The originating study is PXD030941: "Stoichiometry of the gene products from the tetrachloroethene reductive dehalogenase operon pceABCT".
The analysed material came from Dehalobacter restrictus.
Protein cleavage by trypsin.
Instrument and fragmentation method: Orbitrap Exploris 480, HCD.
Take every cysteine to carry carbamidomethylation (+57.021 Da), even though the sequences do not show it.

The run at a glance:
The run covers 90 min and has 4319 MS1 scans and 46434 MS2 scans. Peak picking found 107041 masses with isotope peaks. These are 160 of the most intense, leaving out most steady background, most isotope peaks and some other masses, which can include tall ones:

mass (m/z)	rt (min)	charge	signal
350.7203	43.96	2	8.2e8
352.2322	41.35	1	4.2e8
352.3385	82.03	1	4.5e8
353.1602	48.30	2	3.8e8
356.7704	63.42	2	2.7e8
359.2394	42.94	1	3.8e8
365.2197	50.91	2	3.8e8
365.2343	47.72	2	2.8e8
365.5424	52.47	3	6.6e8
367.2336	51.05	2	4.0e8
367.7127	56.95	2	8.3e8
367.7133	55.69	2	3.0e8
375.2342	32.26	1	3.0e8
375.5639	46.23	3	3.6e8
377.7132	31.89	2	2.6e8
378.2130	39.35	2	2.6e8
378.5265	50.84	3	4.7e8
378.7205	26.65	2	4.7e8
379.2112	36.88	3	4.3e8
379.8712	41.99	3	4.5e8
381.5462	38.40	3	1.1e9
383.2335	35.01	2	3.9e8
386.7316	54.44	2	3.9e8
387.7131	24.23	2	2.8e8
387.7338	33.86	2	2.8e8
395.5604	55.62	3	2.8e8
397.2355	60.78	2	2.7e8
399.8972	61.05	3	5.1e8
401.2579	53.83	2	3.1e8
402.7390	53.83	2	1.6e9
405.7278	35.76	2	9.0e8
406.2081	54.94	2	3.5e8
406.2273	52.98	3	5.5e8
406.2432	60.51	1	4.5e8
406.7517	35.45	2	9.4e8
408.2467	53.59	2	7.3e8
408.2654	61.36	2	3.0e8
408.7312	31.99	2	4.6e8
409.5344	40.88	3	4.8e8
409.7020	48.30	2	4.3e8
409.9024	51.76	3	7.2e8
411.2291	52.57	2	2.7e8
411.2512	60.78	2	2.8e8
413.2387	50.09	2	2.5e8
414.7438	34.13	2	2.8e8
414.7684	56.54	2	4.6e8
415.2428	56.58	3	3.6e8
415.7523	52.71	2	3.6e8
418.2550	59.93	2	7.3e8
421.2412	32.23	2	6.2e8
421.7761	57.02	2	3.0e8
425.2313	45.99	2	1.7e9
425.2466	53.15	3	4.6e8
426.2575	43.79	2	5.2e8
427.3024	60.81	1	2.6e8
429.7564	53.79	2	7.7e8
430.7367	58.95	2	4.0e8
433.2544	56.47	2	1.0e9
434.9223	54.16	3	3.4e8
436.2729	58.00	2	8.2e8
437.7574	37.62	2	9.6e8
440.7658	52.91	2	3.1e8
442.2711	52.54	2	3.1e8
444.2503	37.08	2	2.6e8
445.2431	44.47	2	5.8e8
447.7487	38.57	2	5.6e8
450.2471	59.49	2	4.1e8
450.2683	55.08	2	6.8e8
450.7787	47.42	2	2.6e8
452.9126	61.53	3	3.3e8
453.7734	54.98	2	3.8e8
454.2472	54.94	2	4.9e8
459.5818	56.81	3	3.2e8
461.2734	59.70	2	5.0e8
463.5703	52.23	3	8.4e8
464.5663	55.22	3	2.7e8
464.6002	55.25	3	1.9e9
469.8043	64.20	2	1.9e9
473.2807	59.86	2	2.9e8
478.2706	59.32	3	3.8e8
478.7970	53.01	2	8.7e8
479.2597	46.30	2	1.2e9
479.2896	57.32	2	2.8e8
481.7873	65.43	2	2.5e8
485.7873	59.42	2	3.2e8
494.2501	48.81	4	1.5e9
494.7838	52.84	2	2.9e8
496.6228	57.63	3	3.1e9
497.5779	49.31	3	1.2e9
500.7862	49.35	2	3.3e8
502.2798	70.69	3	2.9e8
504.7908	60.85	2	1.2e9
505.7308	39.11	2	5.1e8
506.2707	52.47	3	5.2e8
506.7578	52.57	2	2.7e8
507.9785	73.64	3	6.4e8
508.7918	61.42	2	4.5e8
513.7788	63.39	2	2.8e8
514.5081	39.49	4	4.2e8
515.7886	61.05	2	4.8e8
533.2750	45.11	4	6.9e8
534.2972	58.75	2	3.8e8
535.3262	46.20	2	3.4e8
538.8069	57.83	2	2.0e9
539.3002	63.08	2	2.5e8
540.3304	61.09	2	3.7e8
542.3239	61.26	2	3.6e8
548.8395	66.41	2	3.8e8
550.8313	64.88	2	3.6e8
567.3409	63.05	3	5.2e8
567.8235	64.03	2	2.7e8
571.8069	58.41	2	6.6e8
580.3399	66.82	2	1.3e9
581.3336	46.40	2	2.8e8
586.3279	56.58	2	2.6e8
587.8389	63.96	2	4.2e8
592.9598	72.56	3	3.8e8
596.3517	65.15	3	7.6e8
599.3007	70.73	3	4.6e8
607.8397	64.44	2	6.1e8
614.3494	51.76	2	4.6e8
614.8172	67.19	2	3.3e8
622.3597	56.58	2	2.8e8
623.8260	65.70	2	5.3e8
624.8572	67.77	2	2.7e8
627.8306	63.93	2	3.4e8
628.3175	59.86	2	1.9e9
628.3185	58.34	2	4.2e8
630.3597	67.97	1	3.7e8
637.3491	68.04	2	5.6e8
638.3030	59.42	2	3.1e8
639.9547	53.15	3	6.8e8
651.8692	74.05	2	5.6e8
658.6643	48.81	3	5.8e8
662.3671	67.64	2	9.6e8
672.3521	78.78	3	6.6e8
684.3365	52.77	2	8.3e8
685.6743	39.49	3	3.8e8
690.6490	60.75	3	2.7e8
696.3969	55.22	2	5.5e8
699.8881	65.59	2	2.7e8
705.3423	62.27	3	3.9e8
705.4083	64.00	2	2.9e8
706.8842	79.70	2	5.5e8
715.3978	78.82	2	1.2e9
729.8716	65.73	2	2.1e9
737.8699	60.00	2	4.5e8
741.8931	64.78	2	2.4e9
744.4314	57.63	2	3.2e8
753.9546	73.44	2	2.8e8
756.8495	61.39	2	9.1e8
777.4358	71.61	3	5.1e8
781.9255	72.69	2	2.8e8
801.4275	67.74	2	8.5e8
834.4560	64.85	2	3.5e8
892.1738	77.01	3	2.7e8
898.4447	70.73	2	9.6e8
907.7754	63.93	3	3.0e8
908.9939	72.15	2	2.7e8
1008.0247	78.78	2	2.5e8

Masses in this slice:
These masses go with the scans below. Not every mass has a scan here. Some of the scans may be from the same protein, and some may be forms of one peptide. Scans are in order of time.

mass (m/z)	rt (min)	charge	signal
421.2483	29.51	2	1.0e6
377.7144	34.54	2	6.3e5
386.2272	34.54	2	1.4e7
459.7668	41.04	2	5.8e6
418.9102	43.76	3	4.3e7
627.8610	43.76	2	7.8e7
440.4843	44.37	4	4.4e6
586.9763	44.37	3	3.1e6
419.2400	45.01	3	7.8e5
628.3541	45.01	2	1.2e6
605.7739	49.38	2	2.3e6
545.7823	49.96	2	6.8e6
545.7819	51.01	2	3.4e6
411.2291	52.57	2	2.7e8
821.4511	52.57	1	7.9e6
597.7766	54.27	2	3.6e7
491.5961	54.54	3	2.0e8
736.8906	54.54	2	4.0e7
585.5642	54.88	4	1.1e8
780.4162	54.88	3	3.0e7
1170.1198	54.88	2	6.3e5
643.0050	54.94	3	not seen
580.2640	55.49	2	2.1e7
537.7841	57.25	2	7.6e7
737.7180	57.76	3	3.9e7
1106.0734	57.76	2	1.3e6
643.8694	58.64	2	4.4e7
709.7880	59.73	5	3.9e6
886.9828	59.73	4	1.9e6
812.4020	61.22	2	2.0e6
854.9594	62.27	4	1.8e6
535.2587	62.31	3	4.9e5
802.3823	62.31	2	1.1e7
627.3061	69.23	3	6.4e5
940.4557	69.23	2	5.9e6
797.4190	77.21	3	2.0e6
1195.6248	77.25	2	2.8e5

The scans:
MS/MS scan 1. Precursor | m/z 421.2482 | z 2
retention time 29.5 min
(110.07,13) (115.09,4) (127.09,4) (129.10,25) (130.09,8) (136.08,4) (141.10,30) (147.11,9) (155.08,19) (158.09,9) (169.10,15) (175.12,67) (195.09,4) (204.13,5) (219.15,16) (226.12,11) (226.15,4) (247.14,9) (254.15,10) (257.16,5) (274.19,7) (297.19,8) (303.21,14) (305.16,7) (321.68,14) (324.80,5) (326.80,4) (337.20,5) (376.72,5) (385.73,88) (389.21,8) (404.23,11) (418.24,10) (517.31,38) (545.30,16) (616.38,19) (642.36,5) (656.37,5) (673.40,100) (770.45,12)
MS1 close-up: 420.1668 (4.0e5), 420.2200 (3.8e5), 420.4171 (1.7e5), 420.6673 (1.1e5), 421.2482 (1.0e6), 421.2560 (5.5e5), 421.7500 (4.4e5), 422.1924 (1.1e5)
Best match: APGVVDRK - 0.99
From: ATP synthase subunit alpha (atpA, A0A857DK31)
Matched peaks:
127.09  internal PG-CO
129.10  y1-H2O
130.09  y1-NH3
141.10  a2
147.11  y1
155.08  internal PG
169.10  b2
226.12  b3
254.15  internal PGV
303.21  y2
337.20  y6 2+
376.72  y7-H2O 2+
385.73  y7 2+
418.24  y3
517.31  y4
616.38  y5
656.37  y6-NH3
673.40  y6
770.45  y7

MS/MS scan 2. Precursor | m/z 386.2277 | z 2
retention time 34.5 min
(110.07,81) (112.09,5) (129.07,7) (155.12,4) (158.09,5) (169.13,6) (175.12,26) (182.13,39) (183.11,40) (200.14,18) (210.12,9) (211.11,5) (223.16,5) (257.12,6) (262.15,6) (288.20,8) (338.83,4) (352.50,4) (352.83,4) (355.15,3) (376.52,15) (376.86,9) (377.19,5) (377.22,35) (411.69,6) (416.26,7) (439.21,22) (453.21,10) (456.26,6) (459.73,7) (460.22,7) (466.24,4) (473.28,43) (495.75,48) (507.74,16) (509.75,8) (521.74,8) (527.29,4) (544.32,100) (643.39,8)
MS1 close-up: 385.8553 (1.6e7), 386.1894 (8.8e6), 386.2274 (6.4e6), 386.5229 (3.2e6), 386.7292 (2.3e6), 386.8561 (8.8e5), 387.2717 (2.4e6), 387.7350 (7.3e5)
Best match: QVAGQLR - 0.99
From: ATP synthase subunit alpha (atpA, A0A857DK31)
Matched peaks:
112.09  imm R-NH3
129.07  internal AG
158.09  y1-NH3
175.12  y1
200.14  a2
210.12  b2-H2O
211.11  b2-NH3
257.12  internal AGQ
288.20  y2
377.22  p-H2O 2+
416.26  y3
456.26  y4-NH3
466.24  b5-H2O
473.28  y4
527.29  y5-NH3
544.32  y5
643.39  y6

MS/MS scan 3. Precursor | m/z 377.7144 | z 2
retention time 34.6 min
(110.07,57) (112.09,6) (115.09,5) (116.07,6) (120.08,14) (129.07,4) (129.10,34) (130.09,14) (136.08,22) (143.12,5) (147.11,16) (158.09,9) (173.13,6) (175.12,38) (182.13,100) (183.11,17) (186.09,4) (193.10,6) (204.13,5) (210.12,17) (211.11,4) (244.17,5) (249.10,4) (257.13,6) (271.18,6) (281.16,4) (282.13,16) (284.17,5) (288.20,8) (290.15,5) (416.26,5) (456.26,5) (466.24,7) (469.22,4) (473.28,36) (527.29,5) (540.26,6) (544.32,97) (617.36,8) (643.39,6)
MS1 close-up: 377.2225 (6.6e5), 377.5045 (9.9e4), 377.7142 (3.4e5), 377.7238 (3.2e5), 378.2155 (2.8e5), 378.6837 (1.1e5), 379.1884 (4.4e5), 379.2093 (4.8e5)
Against scan 2, this peptide measures about 17.03 Da lighter. Shared peaks include that scan's y1, y2, y3, y4, y5 and y6.
Best match: [Gln->pyro-Glu]-QVAGQLR - 0.99
From: ATP synthase subunit alpha (atpA, A0A857DK31)
Matched peaks:
112.09  imm R-NH3
158.09  y1-NH3
175.12  y1
183.11  a2
193.10  b2-H2O
211.11  b2
257.13  internal AGQ
271.18  y2-NH3
288.20  y2
416.26  y3
456.26  y4-NH3
473.28  y4
527.29  y5-NH3
544.32  y5
643.39  y6

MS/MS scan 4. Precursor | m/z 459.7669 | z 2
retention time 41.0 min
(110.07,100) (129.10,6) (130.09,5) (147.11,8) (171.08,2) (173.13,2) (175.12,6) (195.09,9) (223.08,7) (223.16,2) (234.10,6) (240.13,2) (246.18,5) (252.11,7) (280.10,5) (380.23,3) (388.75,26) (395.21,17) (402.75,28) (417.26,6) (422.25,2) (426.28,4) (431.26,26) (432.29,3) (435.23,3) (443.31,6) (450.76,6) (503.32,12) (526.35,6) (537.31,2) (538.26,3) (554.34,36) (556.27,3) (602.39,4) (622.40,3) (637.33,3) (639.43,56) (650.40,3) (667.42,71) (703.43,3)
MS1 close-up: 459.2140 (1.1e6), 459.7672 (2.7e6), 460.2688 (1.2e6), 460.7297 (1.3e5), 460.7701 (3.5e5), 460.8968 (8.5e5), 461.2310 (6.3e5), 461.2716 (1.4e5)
Best match: QSTVASVVK - 0.90
From: ATP synthase subunit alpha (atpA, A0A857DK31)
Matched peaks:
129.10  y1-H2O
130.09  y1-NH3
147.11  y1
246.18  y2
450.76  p-H2O 2+
503.32  y5
556.27  b6-H2O
602.39  y6
703.43  y7

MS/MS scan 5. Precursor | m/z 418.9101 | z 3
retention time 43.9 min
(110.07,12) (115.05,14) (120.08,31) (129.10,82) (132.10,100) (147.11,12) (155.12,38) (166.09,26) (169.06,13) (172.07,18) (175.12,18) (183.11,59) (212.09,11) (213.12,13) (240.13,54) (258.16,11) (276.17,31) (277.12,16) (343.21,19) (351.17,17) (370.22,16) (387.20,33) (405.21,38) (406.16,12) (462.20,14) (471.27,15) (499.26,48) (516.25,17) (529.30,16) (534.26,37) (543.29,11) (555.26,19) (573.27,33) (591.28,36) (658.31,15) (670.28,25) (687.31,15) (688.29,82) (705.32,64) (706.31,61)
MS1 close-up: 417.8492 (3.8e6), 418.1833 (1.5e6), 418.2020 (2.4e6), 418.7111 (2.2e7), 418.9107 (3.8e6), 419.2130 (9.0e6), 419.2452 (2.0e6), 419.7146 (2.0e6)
Best match: RVNEPLQTGLK - 0.90
From: ATP synthase subunit alpha (atpA, A0A857DK31)
Matched peaks:
120.08  b2-NH3 2+
129.10  y1-H2O
147.11  y1
370.22  b3
471.27  a4
499.26  b4
529.30  y5-NH3

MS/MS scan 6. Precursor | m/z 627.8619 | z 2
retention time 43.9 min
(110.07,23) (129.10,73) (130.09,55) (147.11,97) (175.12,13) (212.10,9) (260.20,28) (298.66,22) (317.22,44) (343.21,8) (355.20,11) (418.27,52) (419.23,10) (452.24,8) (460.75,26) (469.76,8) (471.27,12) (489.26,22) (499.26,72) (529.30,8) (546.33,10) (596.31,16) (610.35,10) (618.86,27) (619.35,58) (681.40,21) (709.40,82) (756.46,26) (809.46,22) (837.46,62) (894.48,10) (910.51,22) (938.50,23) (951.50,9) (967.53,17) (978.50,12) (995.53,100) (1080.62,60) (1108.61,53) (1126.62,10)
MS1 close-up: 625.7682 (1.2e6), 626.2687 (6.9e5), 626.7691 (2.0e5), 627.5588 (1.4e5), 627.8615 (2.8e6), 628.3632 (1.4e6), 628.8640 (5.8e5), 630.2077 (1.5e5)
Best match: RVNEPLQTGLK - 0.99
From: ATP synthase subunit alpha (atpA, A0A857DK31)
Matched peaks:
129.10  y1-H2O
130.09  y1-NH3
147.11  y1
260.20  y2
298.66  b5 2+
317.22  y3
355.20  b6 2+
418.27  y4
419.23  b7 2+
460.75  b8-H2O 2+
469.76  b8 2+
471.27  a4
489.26  b9-H2O 2+
499.26  b4
529.30  y5-NH3
546.33  y5
596.31  b5
618.86  p-H2O 2+
619.35  p-NH3 2+
681.40  a6
709.40  b6
756.46  y7
809.46  a7
837.46  b7
910.51  a8
938.50  b8
967.53  a9
978.50  b9-NH3
995.53  b9
1080.62  a10
1108.61  b10

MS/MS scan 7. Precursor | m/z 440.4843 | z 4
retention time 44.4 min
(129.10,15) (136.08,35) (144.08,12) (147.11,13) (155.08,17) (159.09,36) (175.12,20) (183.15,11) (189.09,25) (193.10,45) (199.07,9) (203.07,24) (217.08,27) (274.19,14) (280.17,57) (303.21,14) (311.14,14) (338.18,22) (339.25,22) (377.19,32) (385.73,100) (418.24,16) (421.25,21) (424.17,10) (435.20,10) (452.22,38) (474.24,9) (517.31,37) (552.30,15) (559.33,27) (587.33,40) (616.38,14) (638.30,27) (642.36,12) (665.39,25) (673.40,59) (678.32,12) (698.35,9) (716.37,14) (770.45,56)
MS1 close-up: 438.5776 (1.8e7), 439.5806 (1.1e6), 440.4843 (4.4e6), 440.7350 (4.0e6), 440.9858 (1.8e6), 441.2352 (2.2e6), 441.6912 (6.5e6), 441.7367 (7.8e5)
Relative to scan 1, the neutral mass is about 917.43 Da heavier. Recurring here: scan 1's y1, y2, y3, y4, y5, y6, y7 and y7 2+.
Best match: GYRPIESDAPGVVDRK - 0.99
From: ATP synthase subunit alpha (atpA, A0A857DK31)
Matched peaks:
129.10  y1-H2O
136.08  imm Y
147.11  y1
155.08  internal PG
189.09  internal ES-CO
193.10  a2
199.07  internal ES-H2O
203.07  internal SD
217.08  internal ES
303.21  y2
377.19  b3
385.73  y7 2+
418.24  y3
421.25  y8 2+
474.24  b4
517.31  y4
559.33  a5
587.33  b5
616.38  y5
673.40  y6
716.37  b6
770.45  y7

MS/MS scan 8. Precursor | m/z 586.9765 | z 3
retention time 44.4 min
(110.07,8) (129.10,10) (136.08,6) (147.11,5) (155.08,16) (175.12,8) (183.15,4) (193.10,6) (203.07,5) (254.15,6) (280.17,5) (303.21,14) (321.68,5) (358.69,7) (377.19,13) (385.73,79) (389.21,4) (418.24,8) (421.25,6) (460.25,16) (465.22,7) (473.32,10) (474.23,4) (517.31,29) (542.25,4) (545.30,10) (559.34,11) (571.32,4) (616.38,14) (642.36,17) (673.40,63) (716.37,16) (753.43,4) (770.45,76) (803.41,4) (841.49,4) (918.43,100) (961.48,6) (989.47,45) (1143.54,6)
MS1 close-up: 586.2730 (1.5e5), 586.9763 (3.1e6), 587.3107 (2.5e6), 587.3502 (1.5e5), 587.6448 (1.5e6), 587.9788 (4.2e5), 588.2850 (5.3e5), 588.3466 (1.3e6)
The same neutral mass as scan 7, in a different charge state and at about the same time. Recurring here: that scan's y2, y3, y4, y5, y6, y7, y7 2+ and y8 2+.
Best match: GYRPIESDAPGVVDRK - 0.99
From: ATP synthase subunit alpha (atpA, A0A857DK31)
Matched peaks:
129.10  y1-H2O
136.08  imm Y
147.11  y1
155.08  internal PG
193.10  a2
203.07  internal SD
254.15  internal PGV
303.21  y2
358.69  b6 2+
377.19  b3
385.73  y7 2+
418.24  y3
421.25  y8 2+
517.31  y4
542.25  internal PIESD
616.38  y5
673.40  y6
716.37  b6
753.43  y7-NH3
770.45  y7
803.41  b7
841.49  y8
918.43  b8
961.48  a9
989.47  b9
1143.54  b11

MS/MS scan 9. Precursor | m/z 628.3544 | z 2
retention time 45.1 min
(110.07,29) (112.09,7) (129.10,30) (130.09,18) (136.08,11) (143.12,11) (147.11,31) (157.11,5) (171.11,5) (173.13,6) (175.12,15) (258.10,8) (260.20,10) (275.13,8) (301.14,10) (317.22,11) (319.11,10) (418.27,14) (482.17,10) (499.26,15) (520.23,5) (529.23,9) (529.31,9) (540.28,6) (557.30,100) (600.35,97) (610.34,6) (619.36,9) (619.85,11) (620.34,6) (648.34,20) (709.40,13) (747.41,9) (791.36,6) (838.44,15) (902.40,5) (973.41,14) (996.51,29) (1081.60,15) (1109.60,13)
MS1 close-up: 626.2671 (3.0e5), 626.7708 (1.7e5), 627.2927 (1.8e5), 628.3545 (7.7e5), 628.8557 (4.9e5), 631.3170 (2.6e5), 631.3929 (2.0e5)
Relative to scan 6, this peptide measures about 0.99 Da heavier. The peaks in common include that scan's b4, b6, y1, y2, y3 and y4. Shifted by that mass: scan 6's b7 to 838.44, b9 to 996.51, b10 to 1109.60.
Best match: RVNEPLQ[Deamidated]TGLK - 0.98
From: ATP synthase subunit alpha (atpA, A0A857DK31)
Matched peaks:
112.09  imm R-NH3
129.10  y1-H2O
130.09  y1-NH3
147.11  y1
260.20  y2
317.22  y3
418.27  y4
499.26  b4
619.36  p-H2O 2+
709.40  b6
838.44  b7
996.51  b9
1081.60  a10
1109.60  b10

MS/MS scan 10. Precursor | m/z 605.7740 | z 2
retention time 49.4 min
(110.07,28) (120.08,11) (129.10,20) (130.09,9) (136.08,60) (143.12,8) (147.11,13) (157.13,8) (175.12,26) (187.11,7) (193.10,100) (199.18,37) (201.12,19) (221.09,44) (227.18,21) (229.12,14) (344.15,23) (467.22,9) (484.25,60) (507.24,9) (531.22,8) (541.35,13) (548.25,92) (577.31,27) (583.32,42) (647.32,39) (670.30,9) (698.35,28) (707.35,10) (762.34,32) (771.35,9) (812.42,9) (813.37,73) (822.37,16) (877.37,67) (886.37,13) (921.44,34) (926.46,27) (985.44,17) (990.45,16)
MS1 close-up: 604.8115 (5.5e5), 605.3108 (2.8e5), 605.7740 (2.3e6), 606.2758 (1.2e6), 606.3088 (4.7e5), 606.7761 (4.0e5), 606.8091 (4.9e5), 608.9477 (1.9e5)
Best match: GYIDDVPM[Oxidation]ER - 0.99
From: ATP synthase subunit alpha (atpA, A0A857DK31)
Matched peaks:
136.08  imm Y
175.12  y1
193.10  a2
201.12  internal ID-CO
221.09  b2
229.12  internal ID
344.15  internal IDD
484.25  y4-CH4SO
531.22  y4-NH3
548.25  y4
583.32  y5-CH4SO
647.32  y5
698.35  y6-CH4SO
762.34  y6
813.37  y7-CH4SO
877.37  y7
926.46  y8-CH4SO
990.45  y8

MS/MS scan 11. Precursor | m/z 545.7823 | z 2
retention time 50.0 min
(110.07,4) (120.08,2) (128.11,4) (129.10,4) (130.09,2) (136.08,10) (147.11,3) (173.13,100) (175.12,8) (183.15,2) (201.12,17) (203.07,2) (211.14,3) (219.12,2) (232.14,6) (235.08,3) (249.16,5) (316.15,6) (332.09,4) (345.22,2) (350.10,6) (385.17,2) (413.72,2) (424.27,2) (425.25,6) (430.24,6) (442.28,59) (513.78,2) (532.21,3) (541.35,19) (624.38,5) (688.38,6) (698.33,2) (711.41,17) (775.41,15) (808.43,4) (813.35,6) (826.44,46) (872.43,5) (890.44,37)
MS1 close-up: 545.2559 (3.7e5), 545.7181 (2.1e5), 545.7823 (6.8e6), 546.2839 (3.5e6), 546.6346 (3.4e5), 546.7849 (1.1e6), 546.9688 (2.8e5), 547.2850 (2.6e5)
Best match: SIDSM[Oxidation]VPIGR - 0.99
From: ATP synthase subunit alpha (atpA, A0A857DK31)
Matched peaks:
173.13  a2
175.12  y1
183.15  internal PI-CO
201.12  b2
203.07  internal DS
211.14  internal PI
232.14  y2
235.08  internal SM[Oxidation]
316.15  b3
332.09  internal DSM[Oxidation]-H2O
345.22  y3
350.10  internal DSM[Oxidation]
385.17  b4-H2O
424.27  y4-H2O
425.25  y4-NH3
442.28  y4
513.78  p-CH4SO 2+
532.21  b5-H2O
541.35  y5
624.38  y6-CH4SO
688.38  y6
711.41  y7-CH4SO
775.41  y7
826.44  y8-CH4SO
872.43  y8-H2O
890.44  y8

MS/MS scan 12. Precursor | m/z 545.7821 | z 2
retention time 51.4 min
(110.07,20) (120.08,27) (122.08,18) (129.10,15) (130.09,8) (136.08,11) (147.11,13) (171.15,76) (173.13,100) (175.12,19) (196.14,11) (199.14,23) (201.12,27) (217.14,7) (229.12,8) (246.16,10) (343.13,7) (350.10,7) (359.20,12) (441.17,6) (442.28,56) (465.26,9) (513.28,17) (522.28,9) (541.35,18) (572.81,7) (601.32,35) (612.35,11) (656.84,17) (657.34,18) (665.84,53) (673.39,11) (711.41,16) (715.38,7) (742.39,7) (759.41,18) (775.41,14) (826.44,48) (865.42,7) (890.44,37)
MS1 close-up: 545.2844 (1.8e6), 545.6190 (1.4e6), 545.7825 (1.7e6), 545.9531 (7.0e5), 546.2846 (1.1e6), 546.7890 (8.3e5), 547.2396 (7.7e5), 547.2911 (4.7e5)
The same precursor as scan 11. Recurring here: that scan's b2, y1, y4, y5, y7 and y8.
Best match: SIDSM[Oxidation]VPIGR - 0.99
From: ATP synthase subunit alpha (atpA, A0A857DK31)
Matched peaks:
173.13  a2
175.12  y1
201.12  b2
350.10  internal DSM[Oxidation]
442.28  y4
541.35  y5
711.41  y7-CH4SO
775.41  y7
826.44  y8-CH4SO
890.44  y8

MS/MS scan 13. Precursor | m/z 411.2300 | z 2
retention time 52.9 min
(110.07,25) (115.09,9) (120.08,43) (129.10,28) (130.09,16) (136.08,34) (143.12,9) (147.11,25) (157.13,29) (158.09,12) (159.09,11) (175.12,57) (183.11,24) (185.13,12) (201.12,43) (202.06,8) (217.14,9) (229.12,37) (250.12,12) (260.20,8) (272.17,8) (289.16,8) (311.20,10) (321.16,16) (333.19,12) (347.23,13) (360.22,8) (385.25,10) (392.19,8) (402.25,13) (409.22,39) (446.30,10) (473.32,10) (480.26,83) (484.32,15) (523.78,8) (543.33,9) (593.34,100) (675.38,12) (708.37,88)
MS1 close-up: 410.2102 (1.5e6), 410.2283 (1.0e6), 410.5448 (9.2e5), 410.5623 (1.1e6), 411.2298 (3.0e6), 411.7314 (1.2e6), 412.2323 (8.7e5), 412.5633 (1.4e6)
Best match: LDLAAYR - 0.98
From: ATP synthase subunit alpha (atpA, A0A857DK31)
Matched peaks:
136.08  imm Y
157.13  internal LA-CO
158.09  y1-NH3
175.12  y1
185.13  internal LA
201.12  a2
229.12  b2
321.16  y2-NH3
392.19  y3-NH3
409.22  y3
480.26  y4
593.34  y5
708.37  y6

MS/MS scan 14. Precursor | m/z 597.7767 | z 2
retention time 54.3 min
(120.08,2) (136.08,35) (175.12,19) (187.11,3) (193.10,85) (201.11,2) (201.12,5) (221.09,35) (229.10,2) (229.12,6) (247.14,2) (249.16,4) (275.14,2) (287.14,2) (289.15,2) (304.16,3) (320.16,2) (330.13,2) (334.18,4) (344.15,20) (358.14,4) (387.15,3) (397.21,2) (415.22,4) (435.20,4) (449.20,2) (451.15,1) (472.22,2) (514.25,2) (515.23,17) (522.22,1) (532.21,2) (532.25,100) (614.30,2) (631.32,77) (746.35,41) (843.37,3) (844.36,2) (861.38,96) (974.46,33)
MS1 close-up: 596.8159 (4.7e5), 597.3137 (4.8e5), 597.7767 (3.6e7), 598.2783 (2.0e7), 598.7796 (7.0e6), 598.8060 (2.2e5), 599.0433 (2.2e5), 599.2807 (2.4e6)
Against scan 10, this peptide measures about 15.99 Da lighter. The peaks in common include that scan's b2 and y1. Shifted by that mass: scan 10's y4 to 532.25, y5 to 631.32, y6 to 746.35, y7 to 861.38, y8 to 974.46.
Best match: GYIDDVPMER - 0.99
From: ATP synthase subunit alpha (atpA, A0A857DK31)
Matched peaks:
136.08  imm Y
175.12  y1
193.10  a2
201.11  internal PM-CO
201.12  internal ID-CO
221.09  b2
229.10  internal PM
229.12  internal ID
287.14  y2-NH3
304.16  y2
330.13  internal DDV
334.18  b3
344.15  internal IDD
358.14  internal PME
435.20  y3
449.20  b4
514.25  y4-H2O
515.23  y4-NH3
532.25  y4
614.30  y5-NH3
631.32  y5
746.35  y6
843.37  y7-H2O
844.36  y7-NH3
861.38  y7
974.46  y8

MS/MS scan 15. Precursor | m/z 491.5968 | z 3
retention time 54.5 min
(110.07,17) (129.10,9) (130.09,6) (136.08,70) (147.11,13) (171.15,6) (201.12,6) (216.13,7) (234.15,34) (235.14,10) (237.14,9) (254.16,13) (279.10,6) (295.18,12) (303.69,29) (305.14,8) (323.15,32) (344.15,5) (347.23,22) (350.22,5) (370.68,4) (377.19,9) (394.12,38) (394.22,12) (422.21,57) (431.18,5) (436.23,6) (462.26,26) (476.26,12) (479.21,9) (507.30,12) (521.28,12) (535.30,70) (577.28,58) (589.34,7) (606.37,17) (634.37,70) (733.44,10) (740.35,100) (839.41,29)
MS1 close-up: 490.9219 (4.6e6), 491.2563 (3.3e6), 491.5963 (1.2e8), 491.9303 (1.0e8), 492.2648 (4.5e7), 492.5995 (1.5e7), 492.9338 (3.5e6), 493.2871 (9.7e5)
Best match: GQHVLVVYDDLSK - 0.99
From: ATP synthase subunit alpha (atpA, A0A857DK31)
Matched peaks:
110.07  imm H
129.10  y1-H2O
130.09  y1-NH3
136.08  imm Y
147.11  y1
201.12  internal LS
216.13  y2-H2O
234.15  y2
237.14  internal HV
279.10  internal YD
305.14  b3-H2O
323.15  b3
344.15  internal DDL
347.23  y3
350.22  internal HVL
370.68  y6 2+
394.12  internal YDD
394.22  a4
422.21  b4
431.18  internal DDLS
462.26  y4
507.30  a5
535.30  b5
577.28  y5
606.37  a6
634.37  b6
733.44  b7
740.35  y6
839.41  y7

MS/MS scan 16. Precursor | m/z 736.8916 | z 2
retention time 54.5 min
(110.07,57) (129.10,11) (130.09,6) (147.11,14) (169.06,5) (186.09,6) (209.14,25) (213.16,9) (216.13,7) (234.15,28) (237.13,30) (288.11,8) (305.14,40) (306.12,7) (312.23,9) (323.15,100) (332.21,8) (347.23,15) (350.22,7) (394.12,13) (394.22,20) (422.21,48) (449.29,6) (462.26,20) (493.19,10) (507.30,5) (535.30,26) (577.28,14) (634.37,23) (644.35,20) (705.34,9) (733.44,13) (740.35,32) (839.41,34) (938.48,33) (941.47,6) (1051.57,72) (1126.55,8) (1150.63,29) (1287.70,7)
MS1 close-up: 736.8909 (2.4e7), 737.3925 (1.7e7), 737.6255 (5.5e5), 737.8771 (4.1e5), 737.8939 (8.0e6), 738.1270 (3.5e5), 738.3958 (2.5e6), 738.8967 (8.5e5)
The same neutral mass as scan 15, at another charge and at about the same time. The peaks in common include that scan's b7, y1, y2, y3, y4, y5, y6 and y7.
Best match: GQHVLVVYDDLSK - 0.99
From: ATP synthase subunit alpha (atpA, A0A857DK31)
Matched peaks:
110.07  imm H
129.10  y1-H2O
130.09  y1-NH3
147.11  y1
169.06  b2-NH3
186.09  b2
209.14  internal HV-CO
213.16  internal VL
216.13  y2-H2O
234.15  y2
237.13  internal HV
305.14  b3-H2O
306.12  b3-NH3
312.23  internal VLV
323.15  b3
347.23  y3
350.22  internal HVL
394.12  internal YDD
394.22  a4
422.21  b4
449.29  internal HVLV
462.26  y4
493.19  internal VYDD
507.30  a5
535.30  b5
577.28  y5
634.37  b6
644.35  y11 2+
733.44  b7
740.35  y6
839.41  y7
938.48  y8
1051.57  y9
1126.55  b10
1150.63  y10
1287.70  y11

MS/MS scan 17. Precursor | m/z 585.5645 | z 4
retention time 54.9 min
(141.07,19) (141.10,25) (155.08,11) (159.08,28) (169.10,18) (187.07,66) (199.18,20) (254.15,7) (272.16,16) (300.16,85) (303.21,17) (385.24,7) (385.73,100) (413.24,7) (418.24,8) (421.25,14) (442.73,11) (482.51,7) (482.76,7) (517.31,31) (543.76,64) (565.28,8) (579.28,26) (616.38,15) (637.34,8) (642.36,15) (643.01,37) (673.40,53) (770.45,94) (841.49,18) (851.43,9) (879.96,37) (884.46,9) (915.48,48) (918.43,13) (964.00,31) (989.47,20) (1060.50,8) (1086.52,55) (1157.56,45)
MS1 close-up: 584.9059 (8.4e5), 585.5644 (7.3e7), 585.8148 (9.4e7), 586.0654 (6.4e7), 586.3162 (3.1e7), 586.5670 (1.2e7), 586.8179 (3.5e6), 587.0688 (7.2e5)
Relative to scan 7, the neutral mass is about 580.32 Da heavier. Shared peaks include scan 7's y2, y3, y4, y5, y6, y7, y7 2+ and y8 2+.
Best match: GEIIPAGYRPIESDAPGVVDRK - 0.99
From: ATP synthase subunit alpha (atpA, A0A857DK31)
Matched peaks:
141.10  internal PA-CO
155.08  internal PG
159.08  a2
169.10  internal PA
187.07  b2
254.15  internal PGV
272.16  a3
300.16  b3
303.21  y2
385.24  a4
385.73  y7 2+
413.24  b4
418.24  y3
421.25  y8 2+
517.31  y4
616.38  y5
643.01  y18 3+
673.40  y6
770.45  y7
841.49  y8
879.96  y16 2+
915.48  y17 2+
964.00  y18 2+

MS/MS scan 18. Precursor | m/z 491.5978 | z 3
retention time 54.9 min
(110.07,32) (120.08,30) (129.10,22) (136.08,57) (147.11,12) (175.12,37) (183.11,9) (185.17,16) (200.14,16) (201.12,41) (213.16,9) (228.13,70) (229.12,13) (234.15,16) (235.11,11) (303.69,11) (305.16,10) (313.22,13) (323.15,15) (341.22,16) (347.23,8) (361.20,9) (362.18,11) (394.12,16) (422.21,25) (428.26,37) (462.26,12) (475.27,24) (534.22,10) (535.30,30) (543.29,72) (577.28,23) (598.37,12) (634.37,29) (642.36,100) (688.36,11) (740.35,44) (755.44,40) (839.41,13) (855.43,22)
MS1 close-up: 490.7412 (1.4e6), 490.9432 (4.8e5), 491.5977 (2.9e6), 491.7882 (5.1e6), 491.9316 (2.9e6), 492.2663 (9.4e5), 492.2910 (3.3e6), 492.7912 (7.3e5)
Same neutral mass as scan 16, in a different charge state and at about the same time. Recurring here: that scan's b6, y1, y2, y3, y4, y5, y6 and y7.
Best match: GQHVLVVYDDLSK - 0.99
From: ATP synthase subunit alpha (atpA, A0A857DK31)
Matched peaks:
110.07  imm H
129.10  y1-H2O
136.08  imm Y
147.11  y1
234.15  y2
323.15  b3
347.23  y3
394.12  internal YDD
422.21  b4
462.26  y4
535.30  b5
577.28  y5
634.37  b6
740.35  y6
839.41  y7

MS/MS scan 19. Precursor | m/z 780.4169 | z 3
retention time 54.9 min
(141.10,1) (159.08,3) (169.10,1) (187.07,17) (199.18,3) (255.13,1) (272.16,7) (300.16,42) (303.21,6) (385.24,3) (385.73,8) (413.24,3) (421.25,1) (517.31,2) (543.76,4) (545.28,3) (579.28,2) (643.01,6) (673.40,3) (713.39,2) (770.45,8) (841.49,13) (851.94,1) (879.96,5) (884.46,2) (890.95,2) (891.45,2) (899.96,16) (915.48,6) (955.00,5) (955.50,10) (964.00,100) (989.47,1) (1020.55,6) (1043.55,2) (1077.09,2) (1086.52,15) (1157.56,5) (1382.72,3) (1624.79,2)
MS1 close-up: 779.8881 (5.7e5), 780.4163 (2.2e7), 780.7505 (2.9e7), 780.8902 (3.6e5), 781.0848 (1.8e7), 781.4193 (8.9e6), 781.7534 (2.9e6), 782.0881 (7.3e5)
The same neutral mass as scan 17, at another charge and at about the same time. Shared peaks include scan 17's y6, y7, y7 2+, y8, y8 2+, y16 2+, y17 2+ and y18 2+.
Best match: GEIIPAGYRPIESDAPGVVDRK - 0.99
From: ATP synthase subunit alpha (atpA, A0A857DK31)
Matched peaks:
141.10  internal PA-CO
159.08  a2
169.10  internal PA
187.07  b2
272.16  a3
300.16  b3
303.21  y2
385.24  a4
385.73  y7 2+
413.24  b4
421.25  y8 2+
517.31  y4
545.28  internal PAGYR
673.40  y6
770.45  y7
841.49  y8
879.96  y16 2+
915.48  y17 2+
955.00  y18-H2O 2+
955.50  y18-NH3 2+
964.00  y18 2+
1020.55  y19 2+
1043.55  y10
1077.09  y20 2+
1382.72  y13

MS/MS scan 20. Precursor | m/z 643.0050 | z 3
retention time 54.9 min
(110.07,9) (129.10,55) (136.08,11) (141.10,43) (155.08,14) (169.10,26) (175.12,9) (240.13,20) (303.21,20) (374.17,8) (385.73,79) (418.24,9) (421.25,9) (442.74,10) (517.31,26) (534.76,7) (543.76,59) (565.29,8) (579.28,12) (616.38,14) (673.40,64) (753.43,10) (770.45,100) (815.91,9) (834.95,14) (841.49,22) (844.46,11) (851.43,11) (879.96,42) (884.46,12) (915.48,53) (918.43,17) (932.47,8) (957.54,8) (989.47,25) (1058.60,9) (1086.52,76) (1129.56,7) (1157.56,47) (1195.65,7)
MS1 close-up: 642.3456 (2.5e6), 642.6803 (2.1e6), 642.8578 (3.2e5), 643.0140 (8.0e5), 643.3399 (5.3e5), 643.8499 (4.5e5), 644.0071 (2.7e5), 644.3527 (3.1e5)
Relative to scan 7, the neutral mass is about 168.09 Da heavier. The peaks in common include scan 7's y2, y3, y4, y5, y6, y7, y7 2+ and y8 2+. Moved by the same mass: scan 7's b6 to 884.46 (b8 here).
Best match: PAGYRPIESDAPGVVDRK - 0.99
From: ATP synthase subunit alpha (atpA, A0A857DK31)
Matched peaks:
129.10  y1-H2O
136.08  imm Y
141.10  a2
155.08  internal PG
169.10  b2
303.21  y2
385.73  y7 2+
418.24  y3
421.25  y8 2+
442.74  b8 2+
517.31  y4
534.76  b10-H2O 2+
543.76  b10 2+
579.28  b11 2+
616.38  y5
673.40  y6
753.43  y7-NH3
770.45  y7
841.49  y8
879.96  y16 2+
884.46  b8
915.48  y17 2+
1086.52  b10
1129.56  a11
1157.56  b11

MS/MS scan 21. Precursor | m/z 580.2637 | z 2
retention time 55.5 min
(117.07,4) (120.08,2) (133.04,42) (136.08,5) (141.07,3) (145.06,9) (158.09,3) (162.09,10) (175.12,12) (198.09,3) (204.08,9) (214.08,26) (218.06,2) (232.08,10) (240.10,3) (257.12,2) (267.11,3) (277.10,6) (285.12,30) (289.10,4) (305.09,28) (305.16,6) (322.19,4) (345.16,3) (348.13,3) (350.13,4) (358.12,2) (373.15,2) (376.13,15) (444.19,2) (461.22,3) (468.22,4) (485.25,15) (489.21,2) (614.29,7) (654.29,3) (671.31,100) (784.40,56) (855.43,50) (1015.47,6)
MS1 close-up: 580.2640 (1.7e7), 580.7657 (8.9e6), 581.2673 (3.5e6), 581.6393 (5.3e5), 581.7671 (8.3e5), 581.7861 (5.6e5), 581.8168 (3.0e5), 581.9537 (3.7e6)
Best match: SGCAIGEYFR - 0.99
From: ATP synthase subunit alpha (atpA, A0A857DK31)
Matched peaks:
117.07  a2
120.08  imm F
133.04  imm C(cam)
136.08  imm Y
145.06  b2
158.09  y1-NH3
175.12  y1
204.08  internal CA-CO
218.06  internal GC
232.08  internal CA
277.10  a3
289.10  internal GCA
305.09  b3
305.16  y2-NH3
322.19  y2
345.16  internal CAI
348.13  a4
350.13  internal GEY
358.12  b4-H2O
376.13  b4
461.22  a5
468.22  y3-NH3
485.25  y3
489.21  b5
614.29  y4
654.29  y5-NH3
671.31  y5
784.40  y6
855.43  y7
1015.47  y8

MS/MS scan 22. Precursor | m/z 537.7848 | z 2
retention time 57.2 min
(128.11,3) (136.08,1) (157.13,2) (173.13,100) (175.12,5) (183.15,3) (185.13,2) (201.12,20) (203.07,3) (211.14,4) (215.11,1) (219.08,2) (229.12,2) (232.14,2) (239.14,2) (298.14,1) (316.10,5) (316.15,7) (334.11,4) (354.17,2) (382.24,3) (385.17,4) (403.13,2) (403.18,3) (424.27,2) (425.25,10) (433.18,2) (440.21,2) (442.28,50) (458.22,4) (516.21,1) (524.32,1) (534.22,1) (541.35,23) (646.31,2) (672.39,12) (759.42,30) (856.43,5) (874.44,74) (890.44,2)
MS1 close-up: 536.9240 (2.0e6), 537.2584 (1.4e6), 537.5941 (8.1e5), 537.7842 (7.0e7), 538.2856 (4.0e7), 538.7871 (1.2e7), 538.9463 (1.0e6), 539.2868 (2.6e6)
Compared with scan 12, this peptide measures about 15.99 Da lighter. The peaks in common include that scan's b2, y1, y4 and y5. Shifted by that mass: that scan's y7 to 759.42, y8 to 874.44.
Best match: SIDSMVPIGR - 0.99
From: ATP synthase subunit alpha (atpA, A0A857DK31)
Matched peaks:
173.13  a2
175.12  y1
183.15  internal PI-CO
201.12  b2
203.07  internal DS
211.14  internal PI
215.11  y2-NH3
219.08  internal SM
229.12  internal ID
232.14  y2
298.14  b3-H2O
316.10  internal DSM-H2O
316.15  b3
334.11  internal DSM
385.17  b4-H2O
403.18  b4
424.27  y4-H2O
425.25  y4-NH3
433.18  internal DSMV
442.28  y4
516.21  b5-H2O
524.32  y5-NH3
534.22  b5
541.35  y5
672.39  y6
759.42  y7
856.43  y8-H2O
874.44  y8

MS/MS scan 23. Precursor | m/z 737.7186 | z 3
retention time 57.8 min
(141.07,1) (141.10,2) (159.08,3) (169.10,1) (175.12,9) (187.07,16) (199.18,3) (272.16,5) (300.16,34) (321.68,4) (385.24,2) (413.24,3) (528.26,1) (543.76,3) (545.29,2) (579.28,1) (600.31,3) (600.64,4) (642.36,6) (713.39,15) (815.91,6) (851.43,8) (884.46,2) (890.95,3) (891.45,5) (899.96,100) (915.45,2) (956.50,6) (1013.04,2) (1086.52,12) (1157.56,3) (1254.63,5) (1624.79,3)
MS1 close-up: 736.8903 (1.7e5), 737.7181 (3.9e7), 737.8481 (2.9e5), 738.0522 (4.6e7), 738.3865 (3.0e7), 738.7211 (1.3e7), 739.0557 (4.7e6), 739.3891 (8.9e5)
Relative to scan 19, this peptide measures about 128.09 Da lighter. Shared peaks include scan 19's b2, b3 and b4. Moved by the same mass, divided by the ion's charge: that scan's y2 to 175.12 (y1 here), y7 to 642.36 (y6 here), y7 2+ to 321.68 (y6 2+ here), y8 to 713.39 (y7 here), y10 to 915.45 (y9 here).
Best match: GEIIPAGYRPIESDAPGVVDR - 0.99
From: ATP synthase subunit alpha (atpA, A0A857DK31)
Matched peaks:
141.10  internal PA-CO
159.08  a2
169.10  internal PA
175.12  y1
187.07  b2
272.16  a3
300.16  b3
321.68  y6 2+
385.24  a4
413.24  b4
642.36  y6
713.39  y7
815.91  y15 2+
851.43  y16 2+
890.95  y17-H2O 2+
891.45  y17-NH3 2+
899.96  y17 2+
915.45  y9
956.50  y18 2+
1013.04  y19 2+
1254.63  y12

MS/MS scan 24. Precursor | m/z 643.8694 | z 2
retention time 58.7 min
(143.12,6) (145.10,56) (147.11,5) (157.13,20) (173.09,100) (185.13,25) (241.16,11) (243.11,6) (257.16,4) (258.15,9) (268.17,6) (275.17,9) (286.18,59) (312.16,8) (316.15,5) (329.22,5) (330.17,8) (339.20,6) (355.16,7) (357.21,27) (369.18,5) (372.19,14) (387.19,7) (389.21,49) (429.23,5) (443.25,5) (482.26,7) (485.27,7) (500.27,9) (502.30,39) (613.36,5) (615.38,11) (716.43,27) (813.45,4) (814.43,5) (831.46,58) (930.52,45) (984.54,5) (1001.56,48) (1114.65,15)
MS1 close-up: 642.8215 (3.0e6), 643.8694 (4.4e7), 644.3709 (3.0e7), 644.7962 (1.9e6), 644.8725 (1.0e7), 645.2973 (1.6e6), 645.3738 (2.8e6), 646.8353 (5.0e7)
Best match: TALAVDTIINQK - 0.99
From: ATP synthase subunit alpha (atpA, A0A857DK31)
Matched peaks:
145.10  a2
147.11  y1
157.13  internal AL-CO
173.09  b2
185.13  internal AL
243.11  internal NQ
257.16  y2-H2O
258.15  y2-NH3
268.17  b3-H2O
275.17  y2
286.18  b3
312.16  internal DTI-H2O
316.15  internal VDT
329.22  a4
330.17  internal DTI
339.20  b4-H2O
357.21  b4
372.19  y3-NH3
387.19  internal AVDT
389.21  y3
429.23  internal VDTI
443.25  internal DTII
485.27  y4-NH3
502.30  y4
615.38  y5
716.43  y6
813.45  y7-H2O
814.43  y7-NH3
831.46  y7
930.52  y8
984.54  y9-NH3
1001.56  y9
1114.65  y10

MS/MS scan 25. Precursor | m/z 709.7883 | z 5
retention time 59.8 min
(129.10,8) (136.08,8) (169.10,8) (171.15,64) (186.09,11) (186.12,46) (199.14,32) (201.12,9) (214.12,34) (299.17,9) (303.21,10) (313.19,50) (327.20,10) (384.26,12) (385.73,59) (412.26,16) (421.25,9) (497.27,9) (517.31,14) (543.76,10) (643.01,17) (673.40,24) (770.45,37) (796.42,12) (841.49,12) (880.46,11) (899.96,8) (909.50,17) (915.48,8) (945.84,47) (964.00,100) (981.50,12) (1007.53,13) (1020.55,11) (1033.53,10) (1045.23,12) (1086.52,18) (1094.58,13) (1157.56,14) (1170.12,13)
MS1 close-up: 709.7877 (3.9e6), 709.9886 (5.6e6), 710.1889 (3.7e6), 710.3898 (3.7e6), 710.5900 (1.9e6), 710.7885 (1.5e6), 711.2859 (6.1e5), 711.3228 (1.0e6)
Against scan 17, this peptide measures about 1205.68 Da heavier. Recurring here: that scan's y6, y7, y7 2+, y8, y8 2+, y17 2+, y18 2+ and y18 3+.
Best match: VVNVLGQPVDGKGEIIPAGYRPIESDAPGVVDRK - 0.90
From: ATP synthase subunit alpha (atpA, A0A857DK31)
Matched peaks:
129.10  y1-H2O
136.08  imm Y
169.10  internal PA
171.15  a2
186.09  internal GQ
186.12  internal GK
199.14  b2
214.12  internal VN
299.17  internal LGQ
303.21  y2
313.19  b3
327.20  internal NVL
384.26  a4
385.73  y7 2+
412.26  b4
421.25  y8 2+
497.27  internal PVDGK
517.31  y4
643.01  y18 3+
673.40  y6
770.45  y7
841.49  y8
880.46  y25 3+
915.48  y17 2+
945.84  y27 3+
964.00  y18 2+
1007.53  y29 3+
1020.55  y19 2+
1045.23  y30 3+
1170.12  y22 2+

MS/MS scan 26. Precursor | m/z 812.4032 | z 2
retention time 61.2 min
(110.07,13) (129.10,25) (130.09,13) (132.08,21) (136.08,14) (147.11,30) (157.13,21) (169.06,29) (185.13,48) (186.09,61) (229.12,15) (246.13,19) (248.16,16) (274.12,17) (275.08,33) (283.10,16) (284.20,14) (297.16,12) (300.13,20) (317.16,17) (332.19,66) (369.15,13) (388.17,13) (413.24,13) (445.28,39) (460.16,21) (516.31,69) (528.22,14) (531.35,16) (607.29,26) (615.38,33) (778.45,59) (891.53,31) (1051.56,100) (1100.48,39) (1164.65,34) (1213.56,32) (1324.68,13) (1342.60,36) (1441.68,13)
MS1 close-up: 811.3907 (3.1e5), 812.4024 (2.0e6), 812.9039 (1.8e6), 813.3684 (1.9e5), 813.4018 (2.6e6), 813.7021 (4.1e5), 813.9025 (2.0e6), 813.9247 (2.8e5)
Best match: GQNCICIYVAIGQK - 0.99
From: ATP synthase subunit alpha (atpA, A0A857DK31)
Matched peaks:
129.10  y1-H2O
130.09  y1-NH3
136.08  imm Y
147.11  y1
157.13  internal AI-CO
169.06  b2-NH3
185.13  internal AI
186.09  b2
246.13  internal CI-CO
274.12  internal CI
275.08  internal NC
283.10  b3-NH3
284.20  internal VAI
300.13  b3
332.19  y3
388.17  internal NCI
445.28  y4
460.16  b4
516.31  y5
615.38  y6
778.45  y7
891.53  y8
1051.56  y9
1164.65  y10
1324.68  y11

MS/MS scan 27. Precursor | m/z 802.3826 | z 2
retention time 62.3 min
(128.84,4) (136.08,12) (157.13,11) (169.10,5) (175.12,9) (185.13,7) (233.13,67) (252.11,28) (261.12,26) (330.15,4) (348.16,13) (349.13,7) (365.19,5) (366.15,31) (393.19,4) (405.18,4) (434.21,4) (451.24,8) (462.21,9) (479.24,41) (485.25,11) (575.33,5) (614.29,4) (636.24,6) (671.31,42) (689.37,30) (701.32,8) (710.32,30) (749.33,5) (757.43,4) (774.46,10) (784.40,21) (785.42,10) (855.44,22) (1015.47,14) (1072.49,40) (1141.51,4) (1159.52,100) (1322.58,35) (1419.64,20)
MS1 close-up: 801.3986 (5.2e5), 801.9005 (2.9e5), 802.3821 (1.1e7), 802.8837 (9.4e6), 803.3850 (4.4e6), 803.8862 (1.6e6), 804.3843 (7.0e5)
Compared with scan 21, the neutral mass is about 444.24 Da heavier. The peaks in common include scan 21's y1, y3, y4, y5, y6, y7 and y8. Shifted by that mass: scan 21's b3 to 749.33 (b7 here).
Best match: IAPYSGCAIGEYFR - 0.99
From: ATP synthase subunit alpha (atpA, A0A857DK31)
Matched peaks:
136.08  imm Y
157.13  a2
169.10  internal AP
175.12  y1
185.13  b2
233.13  internal PY-CO
261.12  internal PY
330.15  internal PYS-H2O
348.16  internal PYS
405.18  internal PYSG
485.25  y3
614.29  y4
636.24  internal PYSGCA
671.31  y5
701.32  y12-H2O 2+
710.32  y12 2+
749.33  b7
784.40  y6
855.44  y7
1015.47  y8
1072.49  y9
1141.51  y10-H2O
1159.52  y10
1322.58  y11
1419.64  y12

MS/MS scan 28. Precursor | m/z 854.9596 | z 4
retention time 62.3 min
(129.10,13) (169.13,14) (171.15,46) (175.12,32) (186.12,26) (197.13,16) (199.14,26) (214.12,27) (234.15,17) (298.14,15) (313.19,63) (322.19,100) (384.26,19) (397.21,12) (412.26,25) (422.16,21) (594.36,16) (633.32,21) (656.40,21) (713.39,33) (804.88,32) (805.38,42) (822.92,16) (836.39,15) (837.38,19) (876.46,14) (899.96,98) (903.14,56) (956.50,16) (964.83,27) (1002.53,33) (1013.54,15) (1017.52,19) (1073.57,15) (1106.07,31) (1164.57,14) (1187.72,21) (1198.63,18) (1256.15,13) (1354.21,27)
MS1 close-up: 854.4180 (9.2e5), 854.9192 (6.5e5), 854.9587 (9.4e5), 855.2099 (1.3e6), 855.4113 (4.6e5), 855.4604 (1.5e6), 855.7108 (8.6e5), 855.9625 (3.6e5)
Compared with scan 25, the neutral mass is about 128.10 Da lighter. The peaks in common include that scan's b2, b3 and b4. Moved by the same mass, divided by the ion's charge: scan 25's y2 to 175.12 (y1 here), y8 to 713.39 (y7 here), y18 2+ to 899.96 (y17 2+ here), y19 2+ to 956.50 (y18 2+ here), y22 2+ to 1106.07 (y21 2+ here).
Best match: VVNVLGQPVDGKGEIIPAGYRPIESDAPGVVDR - 0.90
From: ATP synthase subunit alpha (atpA, A0A857DK31)
Matched peaks:
169.13  internal PV-CO
171.15  a2
175.12  y1
186.12  internal GK
197.13  internal PV
199.14  b2
214.12  internal VN
313.19  b3
384.26  a4
412.26  b4
713.39  y7
899.96  y17 2+
903.14  y26 3+
956.50  y18 2+
964.83  y28 3+
1002.53  y29 3+
1073.57  y31 3+
1106.07  y21 2+
1198.63  y23 2+
1256.15  y24 2+
1354.21  y26 2+

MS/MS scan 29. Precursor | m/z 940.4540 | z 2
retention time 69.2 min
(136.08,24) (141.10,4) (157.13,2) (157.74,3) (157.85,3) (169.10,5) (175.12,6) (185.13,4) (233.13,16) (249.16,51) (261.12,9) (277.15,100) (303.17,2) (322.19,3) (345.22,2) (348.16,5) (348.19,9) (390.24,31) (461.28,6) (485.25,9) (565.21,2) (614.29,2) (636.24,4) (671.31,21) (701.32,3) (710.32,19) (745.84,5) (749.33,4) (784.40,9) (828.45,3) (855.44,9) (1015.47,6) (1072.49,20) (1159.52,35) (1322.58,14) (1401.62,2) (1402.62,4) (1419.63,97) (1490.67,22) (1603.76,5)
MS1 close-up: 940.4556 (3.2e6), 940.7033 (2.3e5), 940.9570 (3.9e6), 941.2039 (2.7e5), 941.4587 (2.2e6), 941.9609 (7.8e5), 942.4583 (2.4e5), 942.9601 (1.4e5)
Relative to scan 27, the neutral mass is about 276.14 Da heavier. The peaks in common include that scan's y6, y7, y8, y9, y10, y11, y12 and y12 2+. Moved by the same mass: scan 27's b2 to 461.28 (b4 here).
Best match: LYIAPYSGCAIGEYFR - 0.99
From: ATP synthase subunit alpha (atpA, A0A857DK31)
Matched peaks:
136.08  imm Y
141.10  internal AP-CO
157.13  internal IA-CO
169.10  internal AP
175.12  y1
185.13  internal IA
233.13  internal PY-CO
249.16  a2
261.12  internal PY
277.15  b2
322.19  y2
348.16  internal PYS
348.19  internal YIA
390.24  b3
461.28  b4
485.25  y3
565.21  internal PYSGC
614.29  y4
636.24  internal PYSGCA
671.31  y5
701.32  y12-H2O 2+
710.32  y12 2+
745.84  y13 2+
784.40  y6
855.44  y7
1015.47  y8
1072.49  y9
1159.52  y10
1322.58  y11
1401.62  y12-H2O
1402.62  y12-NH3
1419.63  y12
1490.67  y13
1603.76  y14

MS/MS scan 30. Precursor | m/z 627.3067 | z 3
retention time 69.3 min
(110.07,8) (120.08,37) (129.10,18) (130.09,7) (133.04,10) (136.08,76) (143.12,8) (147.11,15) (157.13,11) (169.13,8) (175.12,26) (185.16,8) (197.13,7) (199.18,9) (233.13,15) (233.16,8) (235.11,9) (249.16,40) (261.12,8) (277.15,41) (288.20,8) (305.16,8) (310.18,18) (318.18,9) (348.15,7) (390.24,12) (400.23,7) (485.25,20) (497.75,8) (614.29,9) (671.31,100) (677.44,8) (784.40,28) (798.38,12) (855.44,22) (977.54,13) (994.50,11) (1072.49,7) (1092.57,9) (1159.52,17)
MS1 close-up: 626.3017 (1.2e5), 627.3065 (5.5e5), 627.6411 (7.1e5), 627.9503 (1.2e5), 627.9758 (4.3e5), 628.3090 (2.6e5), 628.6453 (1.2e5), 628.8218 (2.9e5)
The same neutral mass as scan 29, at another charge and at about the same time. Shared peaks include scan 29's y1, y3, y4, y5, y6, y7, y9 and y10.
Best match: LYIAPYSGCAIGEYFR - 0.99
From: ATP synthase subunit alpha (atpA, A0A857DK31)
Matched peaks:
120.08  imm F
133.04  imm C(cam)
136.08  imm Y
175.12  y1
233.13  internal PY-CO
249.16  a2
261.12  internal PY
277.15  b2
305.16  y2-NH3
348.15  internal PYS
390.24  b3
485.25  y3
614.29  y4
671.31  y5
784.40  y6
855.44  y7
1072.49  y9
1159.52  y10

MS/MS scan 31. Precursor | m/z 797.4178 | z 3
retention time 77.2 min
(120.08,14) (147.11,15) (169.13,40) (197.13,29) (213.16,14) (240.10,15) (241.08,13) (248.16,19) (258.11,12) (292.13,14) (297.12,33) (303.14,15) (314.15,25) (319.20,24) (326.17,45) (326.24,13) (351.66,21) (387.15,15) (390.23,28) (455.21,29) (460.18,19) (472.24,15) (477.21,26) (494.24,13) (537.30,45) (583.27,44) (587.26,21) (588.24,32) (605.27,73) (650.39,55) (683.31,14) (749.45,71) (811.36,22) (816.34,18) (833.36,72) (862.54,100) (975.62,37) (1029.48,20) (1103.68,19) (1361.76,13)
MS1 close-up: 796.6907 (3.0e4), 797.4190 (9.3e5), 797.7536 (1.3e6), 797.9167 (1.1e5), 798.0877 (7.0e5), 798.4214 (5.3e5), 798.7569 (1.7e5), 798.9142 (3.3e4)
Best match: QGQYQPMPVEEQIIVIFAATK - 0.99
From: ATP synthase subunit alpha (atpA, A0A857DK31)
Matched peaks:
120.08  imm F
147.11  y1
169.13  internal PV-CO
197.13  internal PV
213.16  internal IV
240.10  internal EQ-H2O
248.16  y2
258.11  internal EQ
292.13  internal QY
297.12  b3-NH3
314.15  b3
319.20  y3
326.17  internal PVE
326.24  internal IIV
387.15  internal EEQ
390.23  y4
455.21  internal PVEE
460.18  b4-NH3
477.21  b4
537.30  y5
583.27  internal PVEEQ
587.26  b5-H2O
588.24  b5-NH3
605.27  b5
650.39  y6
683.31  internal PMPVEE
749.45  y7
816.34  b7-NH3
833.36  b7
862.54  y8
975.62  y9
1029.48  b9
1103.68  y10
1361.76  y12

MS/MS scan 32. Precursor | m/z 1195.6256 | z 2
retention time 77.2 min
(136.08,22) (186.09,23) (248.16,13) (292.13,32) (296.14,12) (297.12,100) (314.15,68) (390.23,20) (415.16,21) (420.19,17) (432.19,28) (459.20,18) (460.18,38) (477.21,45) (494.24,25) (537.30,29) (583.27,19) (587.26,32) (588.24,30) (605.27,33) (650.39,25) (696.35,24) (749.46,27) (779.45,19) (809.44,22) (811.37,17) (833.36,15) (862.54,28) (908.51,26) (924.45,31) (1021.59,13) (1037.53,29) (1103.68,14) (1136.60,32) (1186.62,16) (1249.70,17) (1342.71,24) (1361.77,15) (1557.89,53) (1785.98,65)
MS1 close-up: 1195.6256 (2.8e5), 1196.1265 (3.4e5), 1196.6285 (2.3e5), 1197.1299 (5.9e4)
Same neutral mass as scan 31, in a different charge state and at about the same time. The peaks in common include scan 31's y2, y4, y5, y6, y7, y8, y10 and y12.
Best match: QGQYQPMPVEEQIIVIFAATK - 0.99
From: ATP synthase subunit alpha (atpA, A0A857DK31)
Matched peaks:
136.08  imm Y
186.09  b2
248.16  y2
292.13  internal QY
296.14  b3-H2O
297.12  b3-NH3
314.15  b3
390.23  y4
420.19  internal QYQ
459.20  b4-H2O
460.18  b4-NH3
477.21  b4
537.30  y5
583.27  internal PVEEQ
587.26  b5-H2O
588.24  b5-NH3
605.27  b5
650.39  y6
696.35  internal PVEEQI
749.46  y7
779.45  y14 2+
833.36  b7
862.54  y8
1103.68  y10
1186.62  p-H2O 2+
1361.77  y12
1557.89  y14
1785.98  y16

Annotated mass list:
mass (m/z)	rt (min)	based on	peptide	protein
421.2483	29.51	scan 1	APGVVDRK	atpA
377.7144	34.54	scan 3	[Gln->pyro-Glu]-QVAGQLR	atpA
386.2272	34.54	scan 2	QVAGQLR	atpA
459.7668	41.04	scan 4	QSTVASVVK	atpA
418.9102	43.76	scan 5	RVNEPLQTGLK	atpA
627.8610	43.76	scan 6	RVNEPLQTGLK	atpA
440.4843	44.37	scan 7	GYRPIESDAPGVVDRK	atpA
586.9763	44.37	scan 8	GYRPIESDAPGVVDRK	atpA
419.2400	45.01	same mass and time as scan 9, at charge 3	RVNEPLQ[Deamidated]TGLK	atpA
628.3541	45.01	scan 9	RVNEPLQ[Deamidated]TGLK	atpA
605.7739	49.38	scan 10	GYIDDVPM[Oxidation]ER	atpA
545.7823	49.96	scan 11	SIDSM[Oxidation]VPIGR	atpA
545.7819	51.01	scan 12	SIDSM[Oxidation]VPIGR	atpA
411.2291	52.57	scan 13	LDLAAYR	atpA
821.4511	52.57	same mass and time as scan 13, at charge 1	LDLAAYR	atpA
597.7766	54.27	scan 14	GYIDDVPMER	atpA
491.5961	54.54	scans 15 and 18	GQHVLVVYDDLSK	atpA
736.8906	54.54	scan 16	GQHVLVVYDDLSK	atpA
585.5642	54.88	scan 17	GEIIPAGYRPIESDAPGVVDRK	atpA
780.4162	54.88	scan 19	GEIIPAGYRPIESDAPGVVDRK	atpA
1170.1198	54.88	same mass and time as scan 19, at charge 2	GEIIPAGYRPIESDAPGVVDRK	atpA
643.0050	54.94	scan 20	PAGYRPIESDAPGVVDRK	atpA
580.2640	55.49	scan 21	SGCAIGEYFR	atpA
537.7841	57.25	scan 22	SIDSMVPIGR	atpA
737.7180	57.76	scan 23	GEIIPAGYRPIESDAPGVVDR	atpA
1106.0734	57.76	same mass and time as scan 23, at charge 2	GEIIPAGYRPIESDAPGVVDR	atpA
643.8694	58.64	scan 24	TALAVDTIINQK	atpA
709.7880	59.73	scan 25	VVNVLGQPVDGKGEIIPAGYRPIESDAPGVVDRK	atpA
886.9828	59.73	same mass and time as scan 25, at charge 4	VVNVLGQPVDGKGEIIPAGYRPIESDAPGVVDRK	atpA
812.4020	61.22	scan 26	GQNCICIYVAIGQK	atpA
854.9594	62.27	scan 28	VVNVLGQPVDGKGEIIPAGYRPIESDAPGVVDR	atpA
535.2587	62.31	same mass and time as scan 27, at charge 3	IAPYSGCAIGEYFR	atpA
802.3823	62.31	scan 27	IAPYSGCAIGEYFR	atpA
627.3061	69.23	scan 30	LYIAPYSGCAIGEYFR	atpA
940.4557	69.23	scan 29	LYIAPYSGCAIGEYFR	atpA
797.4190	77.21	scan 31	QGQYQPMPVEEQIIVIFAATK	atpA
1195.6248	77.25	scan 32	QGQYQPMPVEEQIIVIFAATK	atpA

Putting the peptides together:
- Scans 1, 2, 3, 4, 5, 6, 7, 8, 9, 10, 11, 12, 13, 14, 15, 16, 17, 18, 19, 20, 21, 22, 23, 24, 25, 26, 27, 28, 29, 30, 31 and 32: 20 peptides of ATP synthase subunit alpha (atpA, A0A857DK31). These scans cover residues 107-161, 176-210, 235-250, 253-265, 377-390 and 422-452 of its 500 residues.